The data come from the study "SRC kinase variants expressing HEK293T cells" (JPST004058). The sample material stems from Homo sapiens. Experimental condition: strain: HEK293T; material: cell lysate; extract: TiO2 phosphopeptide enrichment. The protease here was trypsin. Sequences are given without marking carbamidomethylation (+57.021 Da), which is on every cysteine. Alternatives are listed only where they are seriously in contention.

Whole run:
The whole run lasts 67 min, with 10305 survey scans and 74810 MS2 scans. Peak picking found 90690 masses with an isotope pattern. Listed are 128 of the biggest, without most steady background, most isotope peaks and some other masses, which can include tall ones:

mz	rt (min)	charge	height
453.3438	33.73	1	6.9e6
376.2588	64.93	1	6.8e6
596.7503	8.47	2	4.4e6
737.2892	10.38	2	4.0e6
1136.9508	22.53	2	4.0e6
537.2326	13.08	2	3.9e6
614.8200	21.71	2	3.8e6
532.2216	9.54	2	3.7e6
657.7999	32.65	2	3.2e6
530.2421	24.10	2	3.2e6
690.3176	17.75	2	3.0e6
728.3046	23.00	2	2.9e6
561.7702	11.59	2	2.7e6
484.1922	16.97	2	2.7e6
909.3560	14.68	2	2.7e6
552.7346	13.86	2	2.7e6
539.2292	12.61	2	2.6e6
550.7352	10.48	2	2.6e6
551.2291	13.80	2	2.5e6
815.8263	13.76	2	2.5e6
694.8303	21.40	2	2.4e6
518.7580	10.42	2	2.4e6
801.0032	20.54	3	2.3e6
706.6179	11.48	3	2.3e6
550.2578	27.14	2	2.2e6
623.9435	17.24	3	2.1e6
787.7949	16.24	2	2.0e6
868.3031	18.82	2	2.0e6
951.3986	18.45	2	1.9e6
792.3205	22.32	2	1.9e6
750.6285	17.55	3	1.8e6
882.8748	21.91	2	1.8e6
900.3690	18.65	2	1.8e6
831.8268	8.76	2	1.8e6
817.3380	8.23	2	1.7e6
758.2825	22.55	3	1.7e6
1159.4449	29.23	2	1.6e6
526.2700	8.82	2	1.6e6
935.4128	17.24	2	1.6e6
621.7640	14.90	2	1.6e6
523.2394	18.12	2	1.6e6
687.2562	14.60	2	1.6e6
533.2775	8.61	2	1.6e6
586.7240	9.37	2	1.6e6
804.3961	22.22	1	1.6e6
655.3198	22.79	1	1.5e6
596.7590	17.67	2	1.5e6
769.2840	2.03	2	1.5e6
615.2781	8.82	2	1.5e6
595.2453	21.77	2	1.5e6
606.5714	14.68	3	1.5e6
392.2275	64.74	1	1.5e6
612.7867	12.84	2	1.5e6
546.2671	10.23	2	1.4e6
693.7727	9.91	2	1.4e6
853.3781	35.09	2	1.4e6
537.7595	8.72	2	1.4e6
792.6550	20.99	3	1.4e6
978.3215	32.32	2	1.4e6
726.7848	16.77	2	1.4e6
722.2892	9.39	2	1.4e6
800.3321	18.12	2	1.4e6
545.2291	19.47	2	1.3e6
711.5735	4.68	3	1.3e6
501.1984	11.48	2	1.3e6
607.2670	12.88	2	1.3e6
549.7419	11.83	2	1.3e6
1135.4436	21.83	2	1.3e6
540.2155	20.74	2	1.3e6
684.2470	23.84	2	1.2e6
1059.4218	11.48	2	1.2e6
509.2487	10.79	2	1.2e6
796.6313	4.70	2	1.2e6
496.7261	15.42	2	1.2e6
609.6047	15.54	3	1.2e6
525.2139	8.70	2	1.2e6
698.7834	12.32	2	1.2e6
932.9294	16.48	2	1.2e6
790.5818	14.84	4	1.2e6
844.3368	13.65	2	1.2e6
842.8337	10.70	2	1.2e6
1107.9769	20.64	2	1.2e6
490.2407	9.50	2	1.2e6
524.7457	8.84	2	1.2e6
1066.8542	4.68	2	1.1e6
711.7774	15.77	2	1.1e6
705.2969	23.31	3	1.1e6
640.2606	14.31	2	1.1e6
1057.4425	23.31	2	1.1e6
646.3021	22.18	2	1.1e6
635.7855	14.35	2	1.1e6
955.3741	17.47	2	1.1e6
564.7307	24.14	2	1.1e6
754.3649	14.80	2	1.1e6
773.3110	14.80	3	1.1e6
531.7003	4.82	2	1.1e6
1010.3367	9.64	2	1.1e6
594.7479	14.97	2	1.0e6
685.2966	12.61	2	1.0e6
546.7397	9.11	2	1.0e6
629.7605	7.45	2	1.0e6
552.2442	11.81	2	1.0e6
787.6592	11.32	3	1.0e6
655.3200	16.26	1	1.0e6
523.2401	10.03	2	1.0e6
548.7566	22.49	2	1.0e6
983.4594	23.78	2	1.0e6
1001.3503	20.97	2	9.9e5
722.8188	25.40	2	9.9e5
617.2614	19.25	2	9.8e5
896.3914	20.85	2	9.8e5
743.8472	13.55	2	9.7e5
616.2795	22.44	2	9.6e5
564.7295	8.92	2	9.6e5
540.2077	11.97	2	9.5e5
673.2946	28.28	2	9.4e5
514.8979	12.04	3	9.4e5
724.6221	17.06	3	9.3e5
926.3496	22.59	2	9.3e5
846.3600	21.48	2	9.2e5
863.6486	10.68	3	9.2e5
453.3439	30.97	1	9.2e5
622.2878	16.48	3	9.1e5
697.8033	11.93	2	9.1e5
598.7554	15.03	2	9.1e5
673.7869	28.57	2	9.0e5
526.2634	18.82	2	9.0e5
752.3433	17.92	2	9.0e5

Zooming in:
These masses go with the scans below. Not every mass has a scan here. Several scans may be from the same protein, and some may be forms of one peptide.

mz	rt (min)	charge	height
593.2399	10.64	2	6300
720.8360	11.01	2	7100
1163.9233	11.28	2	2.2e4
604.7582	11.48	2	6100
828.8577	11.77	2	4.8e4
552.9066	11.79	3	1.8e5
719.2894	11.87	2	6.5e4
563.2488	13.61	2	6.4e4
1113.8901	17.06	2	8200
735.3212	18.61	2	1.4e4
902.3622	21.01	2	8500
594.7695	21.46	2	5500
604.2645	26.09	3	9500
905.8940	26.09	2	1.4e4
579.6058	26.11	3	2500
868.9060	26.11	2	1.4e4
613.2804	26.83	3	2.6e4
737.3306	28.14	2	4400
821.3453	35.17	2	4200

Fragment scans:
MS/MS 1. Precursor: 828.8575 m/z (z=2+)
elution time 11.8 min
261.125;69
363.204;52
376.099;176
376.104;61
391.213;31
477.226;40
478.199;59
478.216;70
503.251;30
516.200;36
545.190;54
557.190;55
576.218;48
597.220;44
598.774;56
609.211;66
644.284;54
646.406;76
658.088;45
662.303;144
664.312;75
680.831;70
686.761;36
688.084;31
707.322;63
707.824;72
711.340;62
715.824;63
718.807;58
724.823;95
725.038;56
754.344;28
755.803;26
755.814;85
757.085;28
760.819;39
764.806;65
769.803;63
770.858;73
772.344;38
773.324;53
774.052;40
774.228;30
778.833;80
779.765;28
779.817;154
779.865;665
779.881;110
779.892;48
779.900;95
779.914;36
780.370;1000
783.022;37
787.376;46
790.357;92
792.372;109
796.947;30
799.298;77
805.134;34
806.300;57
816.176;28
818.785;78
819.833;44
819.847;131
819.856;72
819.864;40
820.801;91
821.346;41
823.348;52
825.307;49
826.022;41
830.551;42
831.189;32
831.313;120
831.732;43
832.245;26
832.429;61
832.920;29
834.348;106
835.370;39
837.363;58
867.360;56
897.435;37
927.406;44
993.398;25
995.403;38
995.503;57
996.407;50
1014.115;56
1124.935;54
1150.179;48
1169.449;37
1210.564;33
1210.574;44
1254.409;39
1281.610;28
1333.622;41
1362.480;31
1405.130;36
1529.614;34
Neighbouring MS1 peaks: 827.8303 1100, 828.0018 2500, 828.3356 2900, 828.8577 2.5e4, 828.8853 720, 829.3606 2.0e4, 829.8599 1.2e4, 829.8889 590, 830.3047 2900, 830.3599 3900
Proposed sequence: HAS(+79.97)APSHVQPSDSEK
Assignment confidence: confident, 99%
Also possible: none
Protein: TBC1 domain family member 4 (TBC1D4, O60343)
Peaks accounted for: {"376.104": "b3", "478.216": "y4", "598.774": "b12-H3PO4^2", "644.284": "y6-H2O", "662.303": "y6", "711.340": "y14-H3PO4^2", "755.803": "b14^2", "772.344": "y7-H2O", "773.324": "y7-NH3", "779.865": "p-H3PO4^2", "790.357": "y7", "819.847": "p-H2O^2", "867.360": "b8", "897.435": "b9-H3PO4", "995.403": "b9", "1210.574": "y11", "1281.610": "y12"}

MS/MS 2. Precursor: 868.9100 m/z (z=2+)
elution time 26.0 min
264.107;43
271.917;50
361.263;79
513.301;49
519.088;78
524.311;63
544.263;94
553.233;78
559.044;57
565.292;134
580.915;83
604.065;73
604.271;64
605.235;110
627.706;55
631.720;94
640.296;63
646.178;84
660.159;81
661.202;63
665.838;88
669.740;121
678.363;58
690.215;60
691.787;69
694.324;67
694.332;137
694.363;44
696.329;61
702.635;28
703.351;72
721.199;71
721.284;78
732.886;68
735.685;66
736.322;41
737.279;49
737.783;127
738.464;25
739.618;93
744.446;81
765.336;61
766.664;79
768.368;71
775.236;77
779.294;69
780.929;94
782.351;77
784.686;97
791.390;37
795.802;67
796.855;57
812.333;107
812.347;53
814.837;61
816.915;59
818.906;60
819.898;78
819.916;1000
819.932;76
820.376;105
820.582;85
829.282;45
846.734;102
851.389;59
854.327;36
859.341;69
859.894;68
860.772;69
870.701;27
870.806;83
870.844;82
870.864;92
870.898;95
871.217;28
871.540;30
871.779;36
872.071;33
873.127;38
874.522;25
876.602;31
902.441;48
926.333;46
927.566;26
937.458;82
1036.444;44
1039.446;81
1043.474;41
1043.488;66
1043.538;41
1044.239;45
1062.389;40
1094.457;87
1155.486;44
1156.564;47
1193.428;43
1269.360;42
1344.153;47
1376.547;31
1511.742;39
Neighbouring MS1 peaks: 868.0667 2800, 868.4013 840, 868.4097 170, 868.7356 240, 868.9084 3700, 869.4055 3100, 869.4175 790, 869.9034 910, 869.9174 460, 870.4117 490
Proposed sequence: RKS(+79.97)ELPQDVY(+79.97)TIK
Assignment confidence: confident, 99%
Also possible: none
Protein: Serine/threonine-protein phosphatase 2A 56 kDa regulatory subunit delta isoform (PPP2R5D, Q14738)
Peaks accounted for: {"604.271": "y4", "694.332": "b5", "703.351": "y5", "782.351": "y12-NH3^2", "791.390": "b6", "819.916": "p-H3PO4^2", "859.894": "p-H2O^2", "1043.488": "y8", "1156.564": "y9", "1376.547": "b10"}

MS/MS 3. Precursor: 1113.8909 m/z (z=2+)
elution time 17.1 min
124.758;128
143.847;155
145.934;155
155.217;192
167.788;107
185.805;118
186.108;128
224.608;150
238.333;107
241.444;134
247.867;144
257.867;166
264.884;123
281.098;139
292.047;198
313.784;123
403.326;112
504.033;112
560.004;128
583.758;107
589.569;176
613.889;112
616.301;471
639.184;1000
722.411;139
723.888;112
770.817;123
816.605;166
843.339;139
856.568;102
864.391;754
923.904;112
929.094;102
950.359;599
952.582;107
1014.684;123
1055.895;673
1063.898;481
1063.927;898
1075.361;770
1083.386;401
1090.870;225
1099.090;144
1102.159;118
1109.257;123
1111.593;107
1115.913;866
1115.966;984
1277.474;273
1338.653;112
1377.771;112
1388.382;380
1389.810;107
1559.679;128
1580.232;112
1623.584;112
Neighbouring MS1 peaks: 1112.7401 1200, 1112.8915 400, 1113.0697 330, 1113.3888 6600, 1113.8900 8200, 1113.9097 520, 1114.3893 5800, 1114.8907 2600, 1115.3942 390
Proposed sequence: unknown

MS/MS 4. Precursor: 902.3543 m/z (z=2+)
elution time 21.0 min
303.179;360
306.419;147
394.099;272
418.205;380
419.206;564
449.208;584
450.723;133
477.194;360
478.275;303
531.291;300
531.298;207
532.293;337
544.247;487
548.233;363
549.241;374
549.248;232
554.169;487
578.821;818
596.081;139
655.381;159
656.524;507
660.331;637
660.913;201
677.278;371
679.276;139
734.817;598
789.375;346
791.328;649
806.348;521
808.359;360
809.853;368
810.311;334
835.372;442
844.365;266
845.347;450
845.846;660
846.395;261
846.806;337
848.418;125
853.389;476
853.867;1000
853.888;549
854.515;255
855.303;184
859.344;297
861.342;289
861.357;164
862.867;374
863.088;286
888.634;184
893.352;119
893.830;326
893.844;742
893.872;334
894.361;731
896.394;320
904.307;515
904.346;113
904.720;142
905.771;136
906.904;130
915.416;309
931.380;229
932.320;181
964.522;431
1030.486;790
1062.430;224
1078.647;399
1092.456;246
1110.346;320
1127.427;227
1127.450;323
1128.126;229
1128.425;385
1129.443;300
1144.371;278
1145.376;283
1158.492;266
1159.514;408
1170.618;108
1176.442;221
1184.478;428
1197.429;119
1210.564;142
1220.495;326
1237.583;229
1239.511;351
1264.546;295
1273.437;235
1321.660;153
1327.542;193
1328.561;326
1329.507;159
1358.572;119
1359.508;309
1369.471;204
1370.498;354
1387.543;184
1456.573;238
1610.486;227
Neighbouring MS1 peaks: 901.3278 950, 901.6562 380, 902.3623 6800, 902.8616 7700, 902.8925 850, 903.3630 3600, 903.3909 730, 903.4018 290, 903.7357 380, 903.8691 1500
Proposed sequence: SPYEAENS(+79.97)GEELDQR
Assignment confidence: confident, 99%
Also possible: none
Protein: Myoneurin (MYNN, Q9NPC7)
Peaks accounted for: {"303.179": "y2", "418.205": "y3", "477.194": "b4", "531.291": "y4", "548.233": "b5", "660.331": "y5", "677.278": "b6", "789.375": "y6", "791.328": "b7", "809.853": "y14-H3PO4^2", "810.311": "y13^2", "846.395": "y7", "893.352": "p-H2O^2", "893.844": "p-NH3^2", "915.416": "y8-H3PO4", "1127.427": "y9", "1144.371": "b10", "1145.376": "b10+i", "1158.492": "y10-H3PO4", "1273.437": "b11", "1327.542": "y11", "1358.572": "y12-H3PO4", "1369.471": "b12-NH3", "1456.573": "y12"}

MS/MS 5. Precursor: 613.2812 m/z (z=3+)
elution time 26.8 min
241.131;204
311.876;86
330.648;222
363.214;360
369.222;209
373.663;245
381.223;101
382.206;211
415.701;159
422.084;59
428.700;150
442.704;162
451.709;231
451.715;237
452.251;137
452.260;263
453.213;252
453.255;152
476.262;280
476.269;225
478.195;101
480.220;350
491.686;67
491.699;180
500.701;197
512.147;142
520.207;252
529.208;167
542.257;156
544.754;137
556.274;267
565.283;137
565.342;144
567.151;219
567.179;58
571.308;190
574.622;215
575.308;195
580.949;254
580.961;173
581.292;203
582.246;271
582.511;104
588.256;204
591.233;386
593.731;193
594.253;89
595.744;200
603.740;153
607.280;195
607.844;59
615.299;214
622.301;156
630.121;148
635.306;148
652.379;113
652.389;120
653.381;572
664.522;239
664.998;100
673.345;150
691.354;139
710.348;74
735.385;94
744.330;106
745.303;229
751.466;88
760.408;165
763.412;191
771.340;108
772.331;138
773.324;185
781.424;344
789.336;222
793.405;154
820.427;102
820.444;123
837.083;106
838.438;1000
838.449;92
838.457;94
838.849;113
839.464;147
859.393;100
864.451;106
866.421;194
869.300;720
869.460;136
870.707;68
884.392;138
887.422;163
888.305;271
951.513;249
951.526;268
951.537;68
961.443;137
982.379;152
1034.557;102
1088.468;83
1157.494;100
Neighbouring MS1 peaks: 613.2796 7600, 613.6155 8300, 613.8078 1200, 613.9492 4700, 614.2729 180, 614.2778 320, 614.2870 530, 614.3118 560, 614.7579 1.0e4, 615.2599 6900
Proposed sequence: TRS(+79.97)PS(+79.97)PTLGESLAPHK
Assignment confidence: leaning, 80%
Also possible: T(+79.97)RSPS(+79.97)PTLGESLAPHK [doubtful, 10%]; T(+79.97)RS(+79.97)PSPTLGESLAPHK [doubtful, 5%]
Protein: Pleckstrin homology-like domain family B member 1 (PHLDB1, Q86UU1)
Peaks accounted for under the best match: {"241.131": "b2-NH3", "363.214": "y3-H2O", "381.223": "y3", "382.206": "y7-H2O^2", "451.709": "b8-H3PO4^2", "452.260": "y4", "476.269": "y9^2", "480.220": "b9-H3PO4^2", "491.699": "b8-H2O^2", "500.701": "b8^2", "520.207": "b9-H2O^2", "529.208": "b9^2", "565.342": "y5", "575.308": "y11^2", "588.256": "b11-H3PO4^2", "591.233": "b5-H3PO4", "593.731": "b10^2", "607.280": "p-H2O^3", "652.379": "y6", "763.412": "y7-H2O", "781.424": "y7", "789.336": "b7-H3PO4", "820.427": "y8-H2O", "838.438": "y8", "869.300": "b7-H2O", "951.526": "y9", "982.379": "b8-H2O", "1034.557": "y10-H2O", "1088.468": "b10-H3PO4"}

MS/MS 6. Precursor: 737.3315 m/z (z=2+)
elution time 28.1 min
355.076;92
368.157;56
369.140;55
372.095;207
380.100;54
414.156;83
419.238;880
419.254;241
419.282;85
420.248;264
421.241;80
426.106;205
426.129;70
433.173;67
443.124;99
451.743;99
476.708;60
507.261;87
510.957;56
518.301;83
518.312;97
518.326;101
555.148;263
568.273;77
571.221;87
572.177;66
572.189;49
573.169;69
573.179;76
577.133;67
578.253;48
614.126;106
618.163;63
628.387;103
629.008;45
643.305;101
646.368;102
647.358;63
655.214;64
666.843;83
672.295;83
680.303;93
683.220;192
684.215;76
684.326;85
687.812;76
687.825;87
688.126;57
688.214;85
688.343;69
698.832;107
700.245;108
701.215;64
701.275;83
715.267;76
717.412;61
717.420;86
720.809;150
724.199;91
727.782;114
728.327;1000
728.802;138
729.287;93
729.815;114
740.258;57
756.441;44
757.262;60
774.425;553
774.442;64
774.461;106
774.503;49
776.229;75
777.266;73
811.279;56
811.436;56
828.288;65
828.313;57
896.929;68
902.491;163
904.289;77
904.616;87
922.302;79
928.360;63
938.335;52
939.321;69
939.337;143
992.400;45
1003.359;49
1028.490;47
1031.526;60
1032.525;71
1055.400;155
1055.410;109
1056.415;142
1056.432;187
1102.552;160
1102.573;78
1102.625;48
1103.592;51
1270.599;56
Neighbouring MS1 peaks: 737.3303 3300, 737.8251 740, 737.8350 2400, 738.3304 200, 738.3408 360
Proposed sequence: QY(+79.97)AEQGAQVPFR
Assignment confidence: confident, 99%
Also possible: none
Protein: Retinoic acid-induced protein 1 (RAI1, Q7Z5J4)
Peaks accounted for: {"372.095": "b2", "419.238": "y3", "426.106": "b3-NH3", "451.743": "y8^2", "507.261": "y9-H2O^2", "518.312": "y4", "555.148": "b4-NH3", "572.177": "b4", "646.368": "y5", "683.220": "b5-NH3", "688.343": "p-H3PO4^2", "700.245": "b5", "717.412": "y6", "728.327": "p-H2O^2", "728.802": "p-NH3^2", "757.262": "b6", "774.425": "y7", "811.279": "b7-NH3", "828.288": "b7", "902.491": "y8", "938.335": "b8-H2O", "939.321": "b8-NH3", "1031.526": "y9", "1032.525": "y9+i", "1055.410": "b9", "1056.415": "b9+i", "1102.573": "y10"}

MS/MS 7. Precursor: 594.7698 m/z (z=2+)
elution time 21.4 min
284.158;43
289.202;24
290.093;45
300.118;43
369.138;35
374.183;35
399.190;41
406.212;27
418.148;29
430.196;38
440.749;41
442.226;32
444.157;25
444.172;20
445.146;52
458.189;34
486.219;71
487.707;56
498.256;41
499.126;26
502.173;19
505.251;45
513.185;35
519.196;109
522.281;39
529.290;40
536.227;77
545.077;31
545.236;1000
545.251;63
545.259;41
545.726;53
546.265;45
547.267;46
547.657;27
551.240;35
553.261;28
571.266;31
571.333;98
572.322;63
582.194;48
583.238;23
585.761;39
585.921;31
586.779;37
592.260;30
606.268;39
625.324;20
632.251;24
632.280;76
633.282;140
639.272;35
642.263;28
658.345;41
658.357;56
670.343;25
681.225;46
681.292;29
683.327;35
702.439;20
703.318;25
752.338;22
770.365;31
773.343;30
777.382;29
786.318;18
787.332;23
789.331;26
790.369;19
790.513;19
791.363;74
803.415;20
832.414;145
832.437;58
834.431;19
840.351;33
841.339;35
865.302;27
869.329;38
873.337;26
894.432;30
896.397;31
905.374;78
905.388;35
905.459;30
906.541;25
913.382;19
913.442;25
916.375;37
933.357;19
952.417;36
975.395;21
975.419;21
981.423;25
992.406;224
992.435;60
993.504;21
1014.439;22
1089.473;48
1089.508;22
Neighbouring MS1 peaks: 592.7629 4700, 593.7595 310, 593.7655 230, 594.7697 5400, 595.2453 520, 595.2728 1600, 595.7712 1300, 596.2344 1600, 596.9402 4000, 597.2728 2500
Proposed sequence: VPSDSAITY(+79.97)R
Assignment confidence: confident, 99%
Also possible: none
Protein: Nuclear receptor corepressor 2 (NCOR2, Q9Y618)
Peaks accounted for: {"284.158": "b3", "300.118": "PSD internal", "399.190": "b4", "418.148": "y2", "458.189": "PSDSA internal", "486.219": "b5", "487.707": "y8-H2O^2", "502.173": "y3-NH3", "519.196": "y3", "536.227": "y9-H2O^2", "545.236": "y9^2", "585.761": "p-H2O^2", "632.280": "y4", "670.343": "b7", "703.318": "y5", "905.374": "y7", "975.395": "y8-NH3", "992.406": "y8", "1089.473": "y9"}

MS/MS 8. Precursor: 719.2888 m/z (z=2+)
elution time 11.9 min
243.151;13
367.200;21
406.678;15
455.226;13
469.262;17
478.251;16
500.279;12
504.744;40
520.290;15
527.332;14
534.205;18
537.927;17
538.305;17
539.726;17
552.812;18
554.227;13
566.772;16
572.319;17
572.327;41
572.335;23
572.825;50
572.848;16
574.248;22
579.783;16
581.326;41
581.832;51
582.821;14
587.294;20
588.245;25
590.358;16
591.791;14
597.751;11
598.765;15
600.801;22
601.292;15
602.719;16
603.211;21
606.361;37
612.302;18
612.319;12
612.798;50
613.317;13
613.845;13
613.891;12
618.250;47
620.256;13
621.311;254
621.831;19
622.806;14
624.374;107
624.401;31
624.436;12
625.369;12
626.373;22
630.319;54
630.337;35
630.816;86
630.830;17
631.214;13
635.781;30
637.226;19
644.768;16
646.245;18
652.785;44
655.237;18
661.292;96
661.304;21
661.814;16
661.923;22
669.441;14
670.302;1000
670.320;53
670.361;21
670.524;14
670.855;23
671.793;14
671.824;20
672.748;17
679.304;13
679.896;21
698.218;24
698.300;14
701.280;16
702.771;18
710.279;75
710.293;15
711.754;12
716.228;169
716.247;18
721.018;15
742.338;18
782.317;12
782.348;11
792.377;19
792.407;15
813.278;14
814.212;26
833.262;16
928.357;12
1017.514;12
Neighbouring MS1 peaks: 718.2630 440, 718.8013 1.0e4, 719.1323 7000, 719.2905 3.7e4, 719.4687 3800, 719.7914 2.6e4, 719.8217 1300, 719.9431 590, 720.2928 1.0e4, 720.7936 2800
Proposed sequence: no reliable match

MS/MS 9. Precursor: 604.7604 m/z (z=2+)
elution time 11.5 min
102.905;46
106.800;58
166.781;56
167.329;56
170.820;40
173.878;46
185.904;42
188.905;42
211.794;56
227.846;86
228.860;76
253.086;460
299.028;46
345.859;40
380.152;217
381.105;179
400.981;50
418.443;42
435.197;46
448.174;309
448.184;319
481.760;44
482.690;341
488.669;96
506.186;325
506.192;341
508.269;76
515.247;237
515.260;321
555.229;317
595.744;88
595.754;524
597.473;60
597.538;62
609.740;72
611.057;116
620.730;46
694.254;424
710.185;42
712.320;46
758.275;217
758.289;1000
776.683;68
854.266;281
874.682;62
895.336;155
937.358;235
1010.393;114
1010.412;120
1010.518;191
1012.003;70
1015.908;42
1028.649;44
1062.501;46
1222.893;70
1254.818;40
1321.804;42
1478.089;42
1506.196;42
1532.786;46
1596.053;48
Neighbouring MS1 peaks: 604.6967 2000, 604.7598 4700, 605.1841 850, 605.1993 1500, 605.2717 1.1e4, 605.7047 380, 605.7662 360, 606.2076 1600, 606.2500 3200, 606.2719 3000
Proposed sequence: VVDHY(+79.97)ENPR
Assignment confidence: confident, 99%
Also possible: none
Protein: Iron-sulfur cluster assembly enzyme ISCU (ISCU, Q9H1K1)
Peaks accounted for: {"448.174": "y6^2", "515.260": "y4", "555.229": "y8^2", "595.754": "p-H2O^2", "694.254": "b5", "758.289": "y5", "895.336": "y6", "937.358": "b7", "1010.393": "y7"}

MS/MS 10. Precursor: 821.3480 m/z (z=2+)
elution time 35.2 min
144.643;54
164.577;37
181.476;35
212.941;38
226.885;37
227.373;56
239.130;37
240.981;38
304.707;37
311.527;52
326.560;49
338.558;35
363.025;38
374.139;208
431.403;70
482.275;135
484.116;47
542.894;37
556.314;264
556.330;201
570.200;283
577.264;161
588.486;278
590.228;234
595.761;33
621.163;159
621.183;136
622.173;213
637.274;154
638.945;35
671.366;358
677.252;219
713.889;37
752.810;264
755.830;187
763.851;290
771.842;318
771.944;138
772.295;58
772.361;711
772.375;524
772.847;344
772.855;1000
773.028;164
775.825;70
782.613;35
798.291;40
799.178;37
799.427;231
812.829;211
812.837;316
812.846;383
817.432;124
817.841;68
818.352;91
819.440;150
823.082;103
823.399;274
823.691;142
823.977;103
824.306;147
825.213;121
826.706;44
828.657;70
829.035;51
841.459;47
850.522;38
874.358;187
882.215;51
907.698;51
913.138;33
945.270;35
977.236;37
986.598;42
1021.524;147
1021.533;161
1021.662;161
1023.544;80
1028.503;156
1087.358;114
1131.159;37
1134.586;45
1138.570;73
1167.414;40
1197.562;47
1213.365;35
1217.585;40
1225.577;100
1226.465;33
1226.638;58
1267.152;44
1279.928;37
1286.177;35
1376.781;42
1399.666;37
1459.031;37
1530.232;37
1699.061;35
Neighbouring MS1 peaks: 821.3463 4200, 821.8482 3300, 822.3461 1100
Proposed sequence: HNS(+79.97)SDGFFNNGPLR
Assignment confidence: tentative, 55%
Also possible: HNSS(+79.97)DGFFNNGPLR [doubtful, 35%]
Protein: Vasculin-like protein 1 (GPBP1L1, Q9HC44)
Peaks accounted for under the best match: {"556.314": "y5", "621.163": "b5", "752.810": "y13^2", "772.361": "p-H3PO4^2", "812.829": "p-NH3^2", "817.432": "y7", "874.358": "b8-H3PO4", "1021.524": "y9"}

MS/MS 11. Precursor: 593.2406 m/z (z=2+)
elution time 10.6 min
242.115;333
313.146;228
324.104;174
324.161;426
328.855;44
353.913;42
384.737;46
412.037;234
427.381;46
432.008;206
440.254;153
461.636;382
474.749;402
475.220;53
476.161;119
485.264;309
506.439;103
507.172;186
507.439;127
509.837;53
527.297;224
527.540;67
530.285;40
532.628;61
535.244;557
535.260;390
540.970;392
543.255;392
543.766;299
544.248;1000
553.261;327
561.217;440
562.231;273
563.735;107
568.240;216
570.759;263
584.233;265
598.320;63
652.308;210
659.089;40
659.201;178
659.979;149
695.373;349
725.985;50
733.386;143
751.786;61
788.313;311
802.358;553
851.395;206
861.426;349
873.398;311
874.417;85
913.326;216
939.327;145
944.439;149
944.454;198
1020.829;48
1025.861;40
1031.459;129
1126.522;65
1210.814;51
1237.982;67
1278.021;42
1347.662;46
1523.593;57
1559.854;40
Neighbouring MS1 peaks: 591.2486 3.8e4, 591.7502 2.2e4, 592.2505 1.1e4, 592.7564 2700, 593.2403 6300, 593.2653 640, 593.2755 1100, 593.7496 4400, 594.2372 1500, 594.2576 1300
Proposed sequence: S(+79.97)RS(+79.97)PAPPADK
Assignment confidence: fairly confident, 90%
Also possible: none
Protein: Nuclear receptor corepressor 2 (NCOR2, Q9Y618)
Peaks accounted for: {"324.104": "b2", "544.248": "p-H3PO4^2", "561.217": "b5-H3PO4", "584.233": "p-H2O^2", "598.320": "y6", "659.201": "b5", "695.373": "y7"}

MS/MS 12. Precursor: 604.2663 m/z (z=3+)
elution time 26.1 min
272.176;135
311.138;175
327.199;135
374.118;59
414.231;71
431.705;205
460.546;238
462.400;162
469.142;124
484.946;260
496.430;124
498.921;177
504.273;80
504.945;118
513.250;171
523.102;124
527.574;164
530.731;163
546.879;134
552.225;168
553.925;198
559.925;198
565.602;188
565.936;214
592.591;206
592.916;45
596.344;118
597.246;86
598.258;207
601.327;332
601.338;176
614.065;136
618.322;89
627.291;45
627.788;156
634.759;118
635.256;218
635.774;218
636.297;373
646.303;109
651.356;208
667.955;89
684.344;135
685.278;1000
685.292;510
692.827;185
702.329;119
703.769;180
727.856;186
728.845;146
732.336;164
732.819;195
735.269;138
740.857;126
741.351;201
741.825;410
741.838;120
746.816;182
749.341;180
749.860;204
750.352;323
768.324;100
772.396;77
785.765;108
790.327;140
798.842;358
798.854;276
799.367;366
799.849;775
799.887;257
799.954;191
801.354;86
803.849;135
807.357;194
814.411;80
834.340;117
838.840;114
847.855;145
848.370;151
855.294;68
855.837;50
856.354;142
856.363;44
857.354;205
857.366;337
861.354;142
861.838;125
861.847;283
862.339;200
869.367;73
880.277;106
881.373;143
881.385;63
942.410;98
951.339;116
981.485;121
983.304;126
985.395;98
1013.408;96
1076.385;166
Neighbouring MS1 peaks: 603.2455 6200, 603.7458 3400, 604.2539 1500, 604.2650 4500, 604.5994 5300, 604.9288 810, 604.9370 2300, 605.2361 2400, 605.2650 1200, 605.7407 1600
Proposed sequence: VDNLTY(+79.97)RTS(+79.97)PDTLR
Assignment confidence: fairly confident, 95%
Also possible: none
Protein: Serine/arginine-rich splicing factor 2 (SRSF2, Q01130)
Peaks accounted for: {"311.138": "b3-H2O", "504.273": "y4", "513.250": "y8^2", "598.258": "p-H2O^3", "601.327": "y5", "634.759": "y9^2", "636.297": "y10-H3PO4^2", "685.278": "y10^2", "692.827": "y11-H3PO4^2", "732.819": "y11-H2O^2", "741.825": "y11^2", "749.860": "y12-H3PO4^2", "768.324": "y6", "790.327": "y12-NH3^2", "798.842": "y12^2", "807.357": "y13-H3PO4^2", "847.855": "y13-NH3^2", "856.354": "y13^2", "869.367": "y7", "942.410": "b7"}

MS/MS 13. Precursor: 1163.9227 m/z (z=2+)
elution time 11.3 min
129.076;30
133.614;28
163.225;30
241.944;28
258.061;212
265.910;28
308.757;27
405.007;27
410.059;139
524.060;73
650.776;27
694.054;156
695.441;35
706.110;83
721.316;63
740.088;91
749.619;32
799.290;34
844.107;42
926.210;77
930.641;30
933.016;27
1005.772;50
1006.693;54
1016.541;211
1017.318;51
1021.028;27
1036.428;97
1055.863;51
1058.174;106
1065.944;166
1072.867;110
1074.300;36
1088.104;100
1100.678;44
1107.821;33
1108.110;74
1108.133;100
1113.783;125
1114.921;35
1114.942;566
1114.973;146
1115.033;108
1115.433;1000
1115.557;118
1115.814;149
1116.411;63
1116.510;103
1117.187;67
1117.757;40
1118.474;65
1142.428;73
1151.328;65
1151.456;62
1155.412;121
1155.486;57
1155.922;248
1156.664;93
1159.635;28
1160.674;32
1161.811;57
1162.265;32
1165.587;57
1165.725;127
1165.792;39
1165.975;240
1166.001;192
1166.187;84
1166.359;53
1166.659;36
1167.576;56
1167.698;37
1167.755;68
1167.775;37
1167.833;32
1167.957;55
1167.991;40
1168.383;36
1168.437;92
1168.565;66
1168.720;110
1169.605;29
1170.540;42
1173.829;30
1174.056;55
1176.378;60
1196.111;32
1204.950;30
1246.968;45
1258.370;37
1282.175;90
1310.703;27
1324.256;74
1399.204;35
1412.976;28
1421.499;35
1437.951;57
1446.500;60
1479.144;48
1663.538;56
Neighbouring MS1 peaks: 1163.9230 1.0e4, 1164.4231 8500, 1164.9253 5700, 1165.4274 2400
Proposed sequence: KGDVEGS(+79.97)QS(+79.97)QDEGEGSGESER
Assignment confidence: fairly confident, 90%
Also possible: none
Protein: Structural maintenance of chromosomes protein 3 (SMC3, Q9UQE7)
Peaks accounted for: {"721.316": "y7", "1036.428": "y10", "1114.942": "p-H3PO4^2", "1151.456": "y11", "1155.412": "p-NH3^2", "1155.922": "p-NH3^2+i", "1176.378": "b10", "1446.500": "y13", "1663.538": "b15"}

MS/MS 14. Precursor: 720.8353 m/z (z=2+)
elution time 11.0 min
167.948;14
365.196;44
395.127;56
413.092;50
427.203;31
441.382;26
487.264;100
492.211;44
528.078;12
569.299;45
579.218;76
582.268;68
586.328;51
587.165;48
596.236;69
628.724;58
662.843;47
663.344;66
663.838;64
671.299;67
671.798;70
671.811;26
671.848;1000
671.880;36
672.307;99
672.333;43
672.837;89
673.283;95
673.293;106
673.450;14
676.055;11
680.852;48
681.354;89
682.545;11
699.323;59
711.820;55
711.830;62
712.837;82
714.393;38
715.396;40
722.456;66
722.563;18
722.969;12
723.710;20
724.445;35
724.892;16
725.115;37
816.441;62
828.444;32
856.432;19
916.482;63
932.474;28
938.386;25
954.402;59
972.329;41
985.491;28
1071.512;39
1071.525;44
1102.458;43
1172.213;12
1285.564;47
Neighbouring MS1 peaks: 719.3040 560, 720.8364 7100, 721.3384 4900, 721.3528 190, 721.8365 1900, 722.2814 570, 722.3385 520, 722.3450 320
Proposed sequence: RSNS(+79.97)TTQVSQPR
Assignment confidence: leaning, 70%
Also possible: RS(+79.97)NSTTQVSQPR [doubtful, 25%]
Protein: Centrosomal protein of 131 kDa (CEP131, Q9UPN4)
Peaks accounted for under the best match: {"427.203": "b4-H3PO4", "487.264": "y4", "569.299": "y5-NH3", "586.328": "y5", "671.848": "p-H3PO4^2", "711.830": "p-H2O^2", "714.393": "y6", "856.432": "b8-H3PO4", "916.482": "y8", "954.402": "b8", "985.491": "y9-H3PO4", "1071.512": "b10-H3PO4"}

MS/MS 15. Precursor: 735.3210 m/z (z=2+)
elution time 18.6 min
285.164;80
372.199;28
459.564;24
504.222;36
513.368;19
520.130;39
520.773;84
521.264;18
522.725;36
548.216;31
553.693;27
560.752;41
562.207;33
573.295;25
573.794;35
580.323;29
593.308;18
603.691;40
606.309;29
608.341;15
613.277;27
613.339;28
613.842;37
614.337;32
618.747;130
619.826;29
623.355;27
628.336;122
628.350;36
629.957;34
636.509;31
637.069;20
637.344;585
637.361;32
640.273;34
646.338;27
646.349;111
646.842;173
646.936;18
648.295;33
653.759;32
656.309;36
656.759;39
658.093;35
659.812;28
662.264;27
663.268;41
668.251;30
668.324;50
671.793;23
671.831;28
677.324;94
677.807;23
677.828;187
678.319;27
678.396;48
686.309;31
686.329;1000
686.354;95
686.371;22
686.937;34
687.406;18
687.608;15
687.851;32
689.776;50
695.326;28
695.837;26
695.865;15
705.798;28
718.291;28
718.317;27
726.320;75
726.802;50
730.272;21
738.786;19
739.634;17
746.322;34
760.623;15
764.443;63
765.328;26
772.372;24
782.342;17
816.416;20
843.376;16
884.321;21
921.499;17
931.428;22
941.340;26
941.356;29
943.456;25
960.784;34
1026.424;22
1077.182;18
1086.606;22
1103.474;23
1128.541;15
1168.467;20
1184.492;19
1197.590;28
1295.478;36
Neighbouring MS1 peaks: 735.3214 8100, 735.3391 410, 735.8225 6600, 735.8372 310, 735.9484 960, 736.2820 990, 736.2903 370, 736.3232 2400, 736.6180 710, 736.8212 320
Proposed sequence: RQSS(+79.97)S(+79.97)RFNLSK
Assignment confidence: fairly confident, 90%
Also possible: RQS(+79.97)SS(+79.97)RFNLSK [doubtful, 5%]
Protein: Serine/threonine-protein phosphatase 2A 56 kDa regulatory subunit delta isoform (PPP2R5D, Q14738)
Peaks accounted for under the best match: {"285.164": "b2", "372.199": "b3", "553.693": "b8-NH3^2", "562.207": "b8^2", "608.341": "y5", "613.277": "b10-H3PO4^2", "618.747": "b9^2", "653.759": "b10-NH3^2", "662.264": "b10^2", "686.329": "p-H3PO4^2", "726.320": "p-H2O^2", "726.802": "p-NH3^2", "764.443": "y6", "931.428": "y7"}

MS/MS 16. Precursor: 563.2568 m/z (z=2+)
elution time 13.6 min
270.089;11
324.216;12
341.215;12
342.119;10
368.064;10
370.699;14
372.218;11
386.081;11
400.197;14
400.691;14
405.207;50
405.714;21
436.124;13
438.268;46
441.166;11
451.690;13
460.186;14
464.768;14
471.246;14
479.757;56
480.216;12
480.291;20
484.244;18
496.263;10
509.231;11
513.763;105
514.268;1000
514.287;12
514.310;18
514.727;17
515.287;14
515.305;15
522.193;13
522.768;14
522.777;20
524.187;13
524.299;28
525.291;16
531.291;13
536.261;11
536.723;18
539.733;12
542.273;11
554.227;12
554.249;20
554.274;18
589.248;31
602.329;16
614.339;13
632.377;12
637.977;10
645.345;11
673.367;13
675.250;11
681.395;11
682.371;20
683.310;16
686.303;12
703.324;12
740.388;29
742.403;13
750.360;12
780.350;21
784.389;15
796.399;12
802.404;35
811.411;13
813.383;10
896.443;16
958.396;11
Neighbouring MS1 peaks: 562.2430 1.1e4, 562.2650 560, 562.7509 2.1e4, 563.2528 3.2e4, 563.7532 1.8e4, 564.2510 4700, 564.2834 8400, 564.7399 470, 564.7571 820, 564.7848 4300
Proposed sequence: S(+79.97)REAAGELGR
Assignment confidence: confident, 99%
Also possible: none
Protein: Scavenger receptor class F member 2 (SCARF2, Q96GP6)
Peaks accounted for: {"436.124": "b3-NH3", "471.246": "y9-NH3^2", "479.757": "y9^2", "514.268": "p-H3PO4^2", "524.187": "b4", "531.291": "y5", "554.249": "p-H2O^2", "554.274": "b6-H3PO4", "602.329": "y6", "673.367": "y7", "683.310": "b7-H3PO4", "784.389": "y8-H2O", "796.399": "b8-H3PO4", "802.404": "y8"}

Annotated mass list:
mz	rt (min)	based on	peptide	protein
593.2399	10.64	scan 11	S(+79.97)RS(+79.97)PAPPADK	NCOR2
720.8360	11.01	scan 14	RSNS(+79.97)TTQVSQPR (site uncertain)	CEP131
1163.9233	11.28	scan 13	KGDVEGS(+79.97)QS(+79.97)QDEGEGSGESER	SMC3
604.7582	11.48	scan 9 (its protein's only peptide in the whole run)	VVDHY(+79.97)ENPR	ISCU (rests on one peptide)
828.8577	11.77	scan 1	HAS(+79.97)APSHVQPSDSEK	TBC1D4
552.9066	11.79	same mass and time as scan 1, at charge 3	HAS(+79.97)APSHVQPSDSEK	TBC1D4
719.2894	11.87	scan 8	unknown	-
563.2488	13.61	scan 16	S(+79.97)REAAGELGR	SCARF2
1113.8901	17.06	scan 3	unknown	-
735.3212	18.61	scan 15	RQSS(+79.97)S(+79.97)RFNLSK (site uncertain)	PPP2R5D
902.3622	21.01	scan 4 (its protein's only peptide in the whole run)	SPYEAENS(+79.97)GEELDQR	MYNN (rests on one peptide)
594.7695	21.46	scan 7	VPSDSAITY(+79.97)R	NCOR2
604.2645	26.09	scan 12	VDNLTY(+79.97)RTS(+79.97)PDTLR	SRSF2
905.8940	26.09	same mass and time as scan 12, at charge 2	VDNLTY(+79.97)RTS(+79.97)PDTLR	SRSF2
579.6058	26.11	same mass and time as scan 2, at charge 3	RKS(+79.97)ELPQDVY(+79.97)TIK	PPP2R5D
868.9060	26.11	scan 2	RKS(+79.97)ELPQDVY(+79.97)TIK	PPP2R5D
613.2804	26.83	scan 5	TRS(+79.97)PS(+79.97)PTLGESLAPHK (site uncertain)	PHLDB1
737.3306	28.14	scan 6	QY(+79.97)AEQGAQVPFR	RAI1
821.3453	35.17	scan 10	HNS(+79.97)SDGFFNNGPLR (site uncertain)	GPBP1L1

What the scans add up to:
- Scans 2 and 15: 2 peptides of Serine/threonine-protein phosphatase 2A 56 kDa regulatory subunit delta isoform (PPP2R5D, Q14738). These scans cover residues 86-96 and 571-583 of its 602 residues.
- Scans 7 and 11: 2 peptides of Nuclear receptor corepressor 2 (NCOR2, Q9Y618). These scans cover residues 1023-1032 and 1217-1226 of its 2514 residues.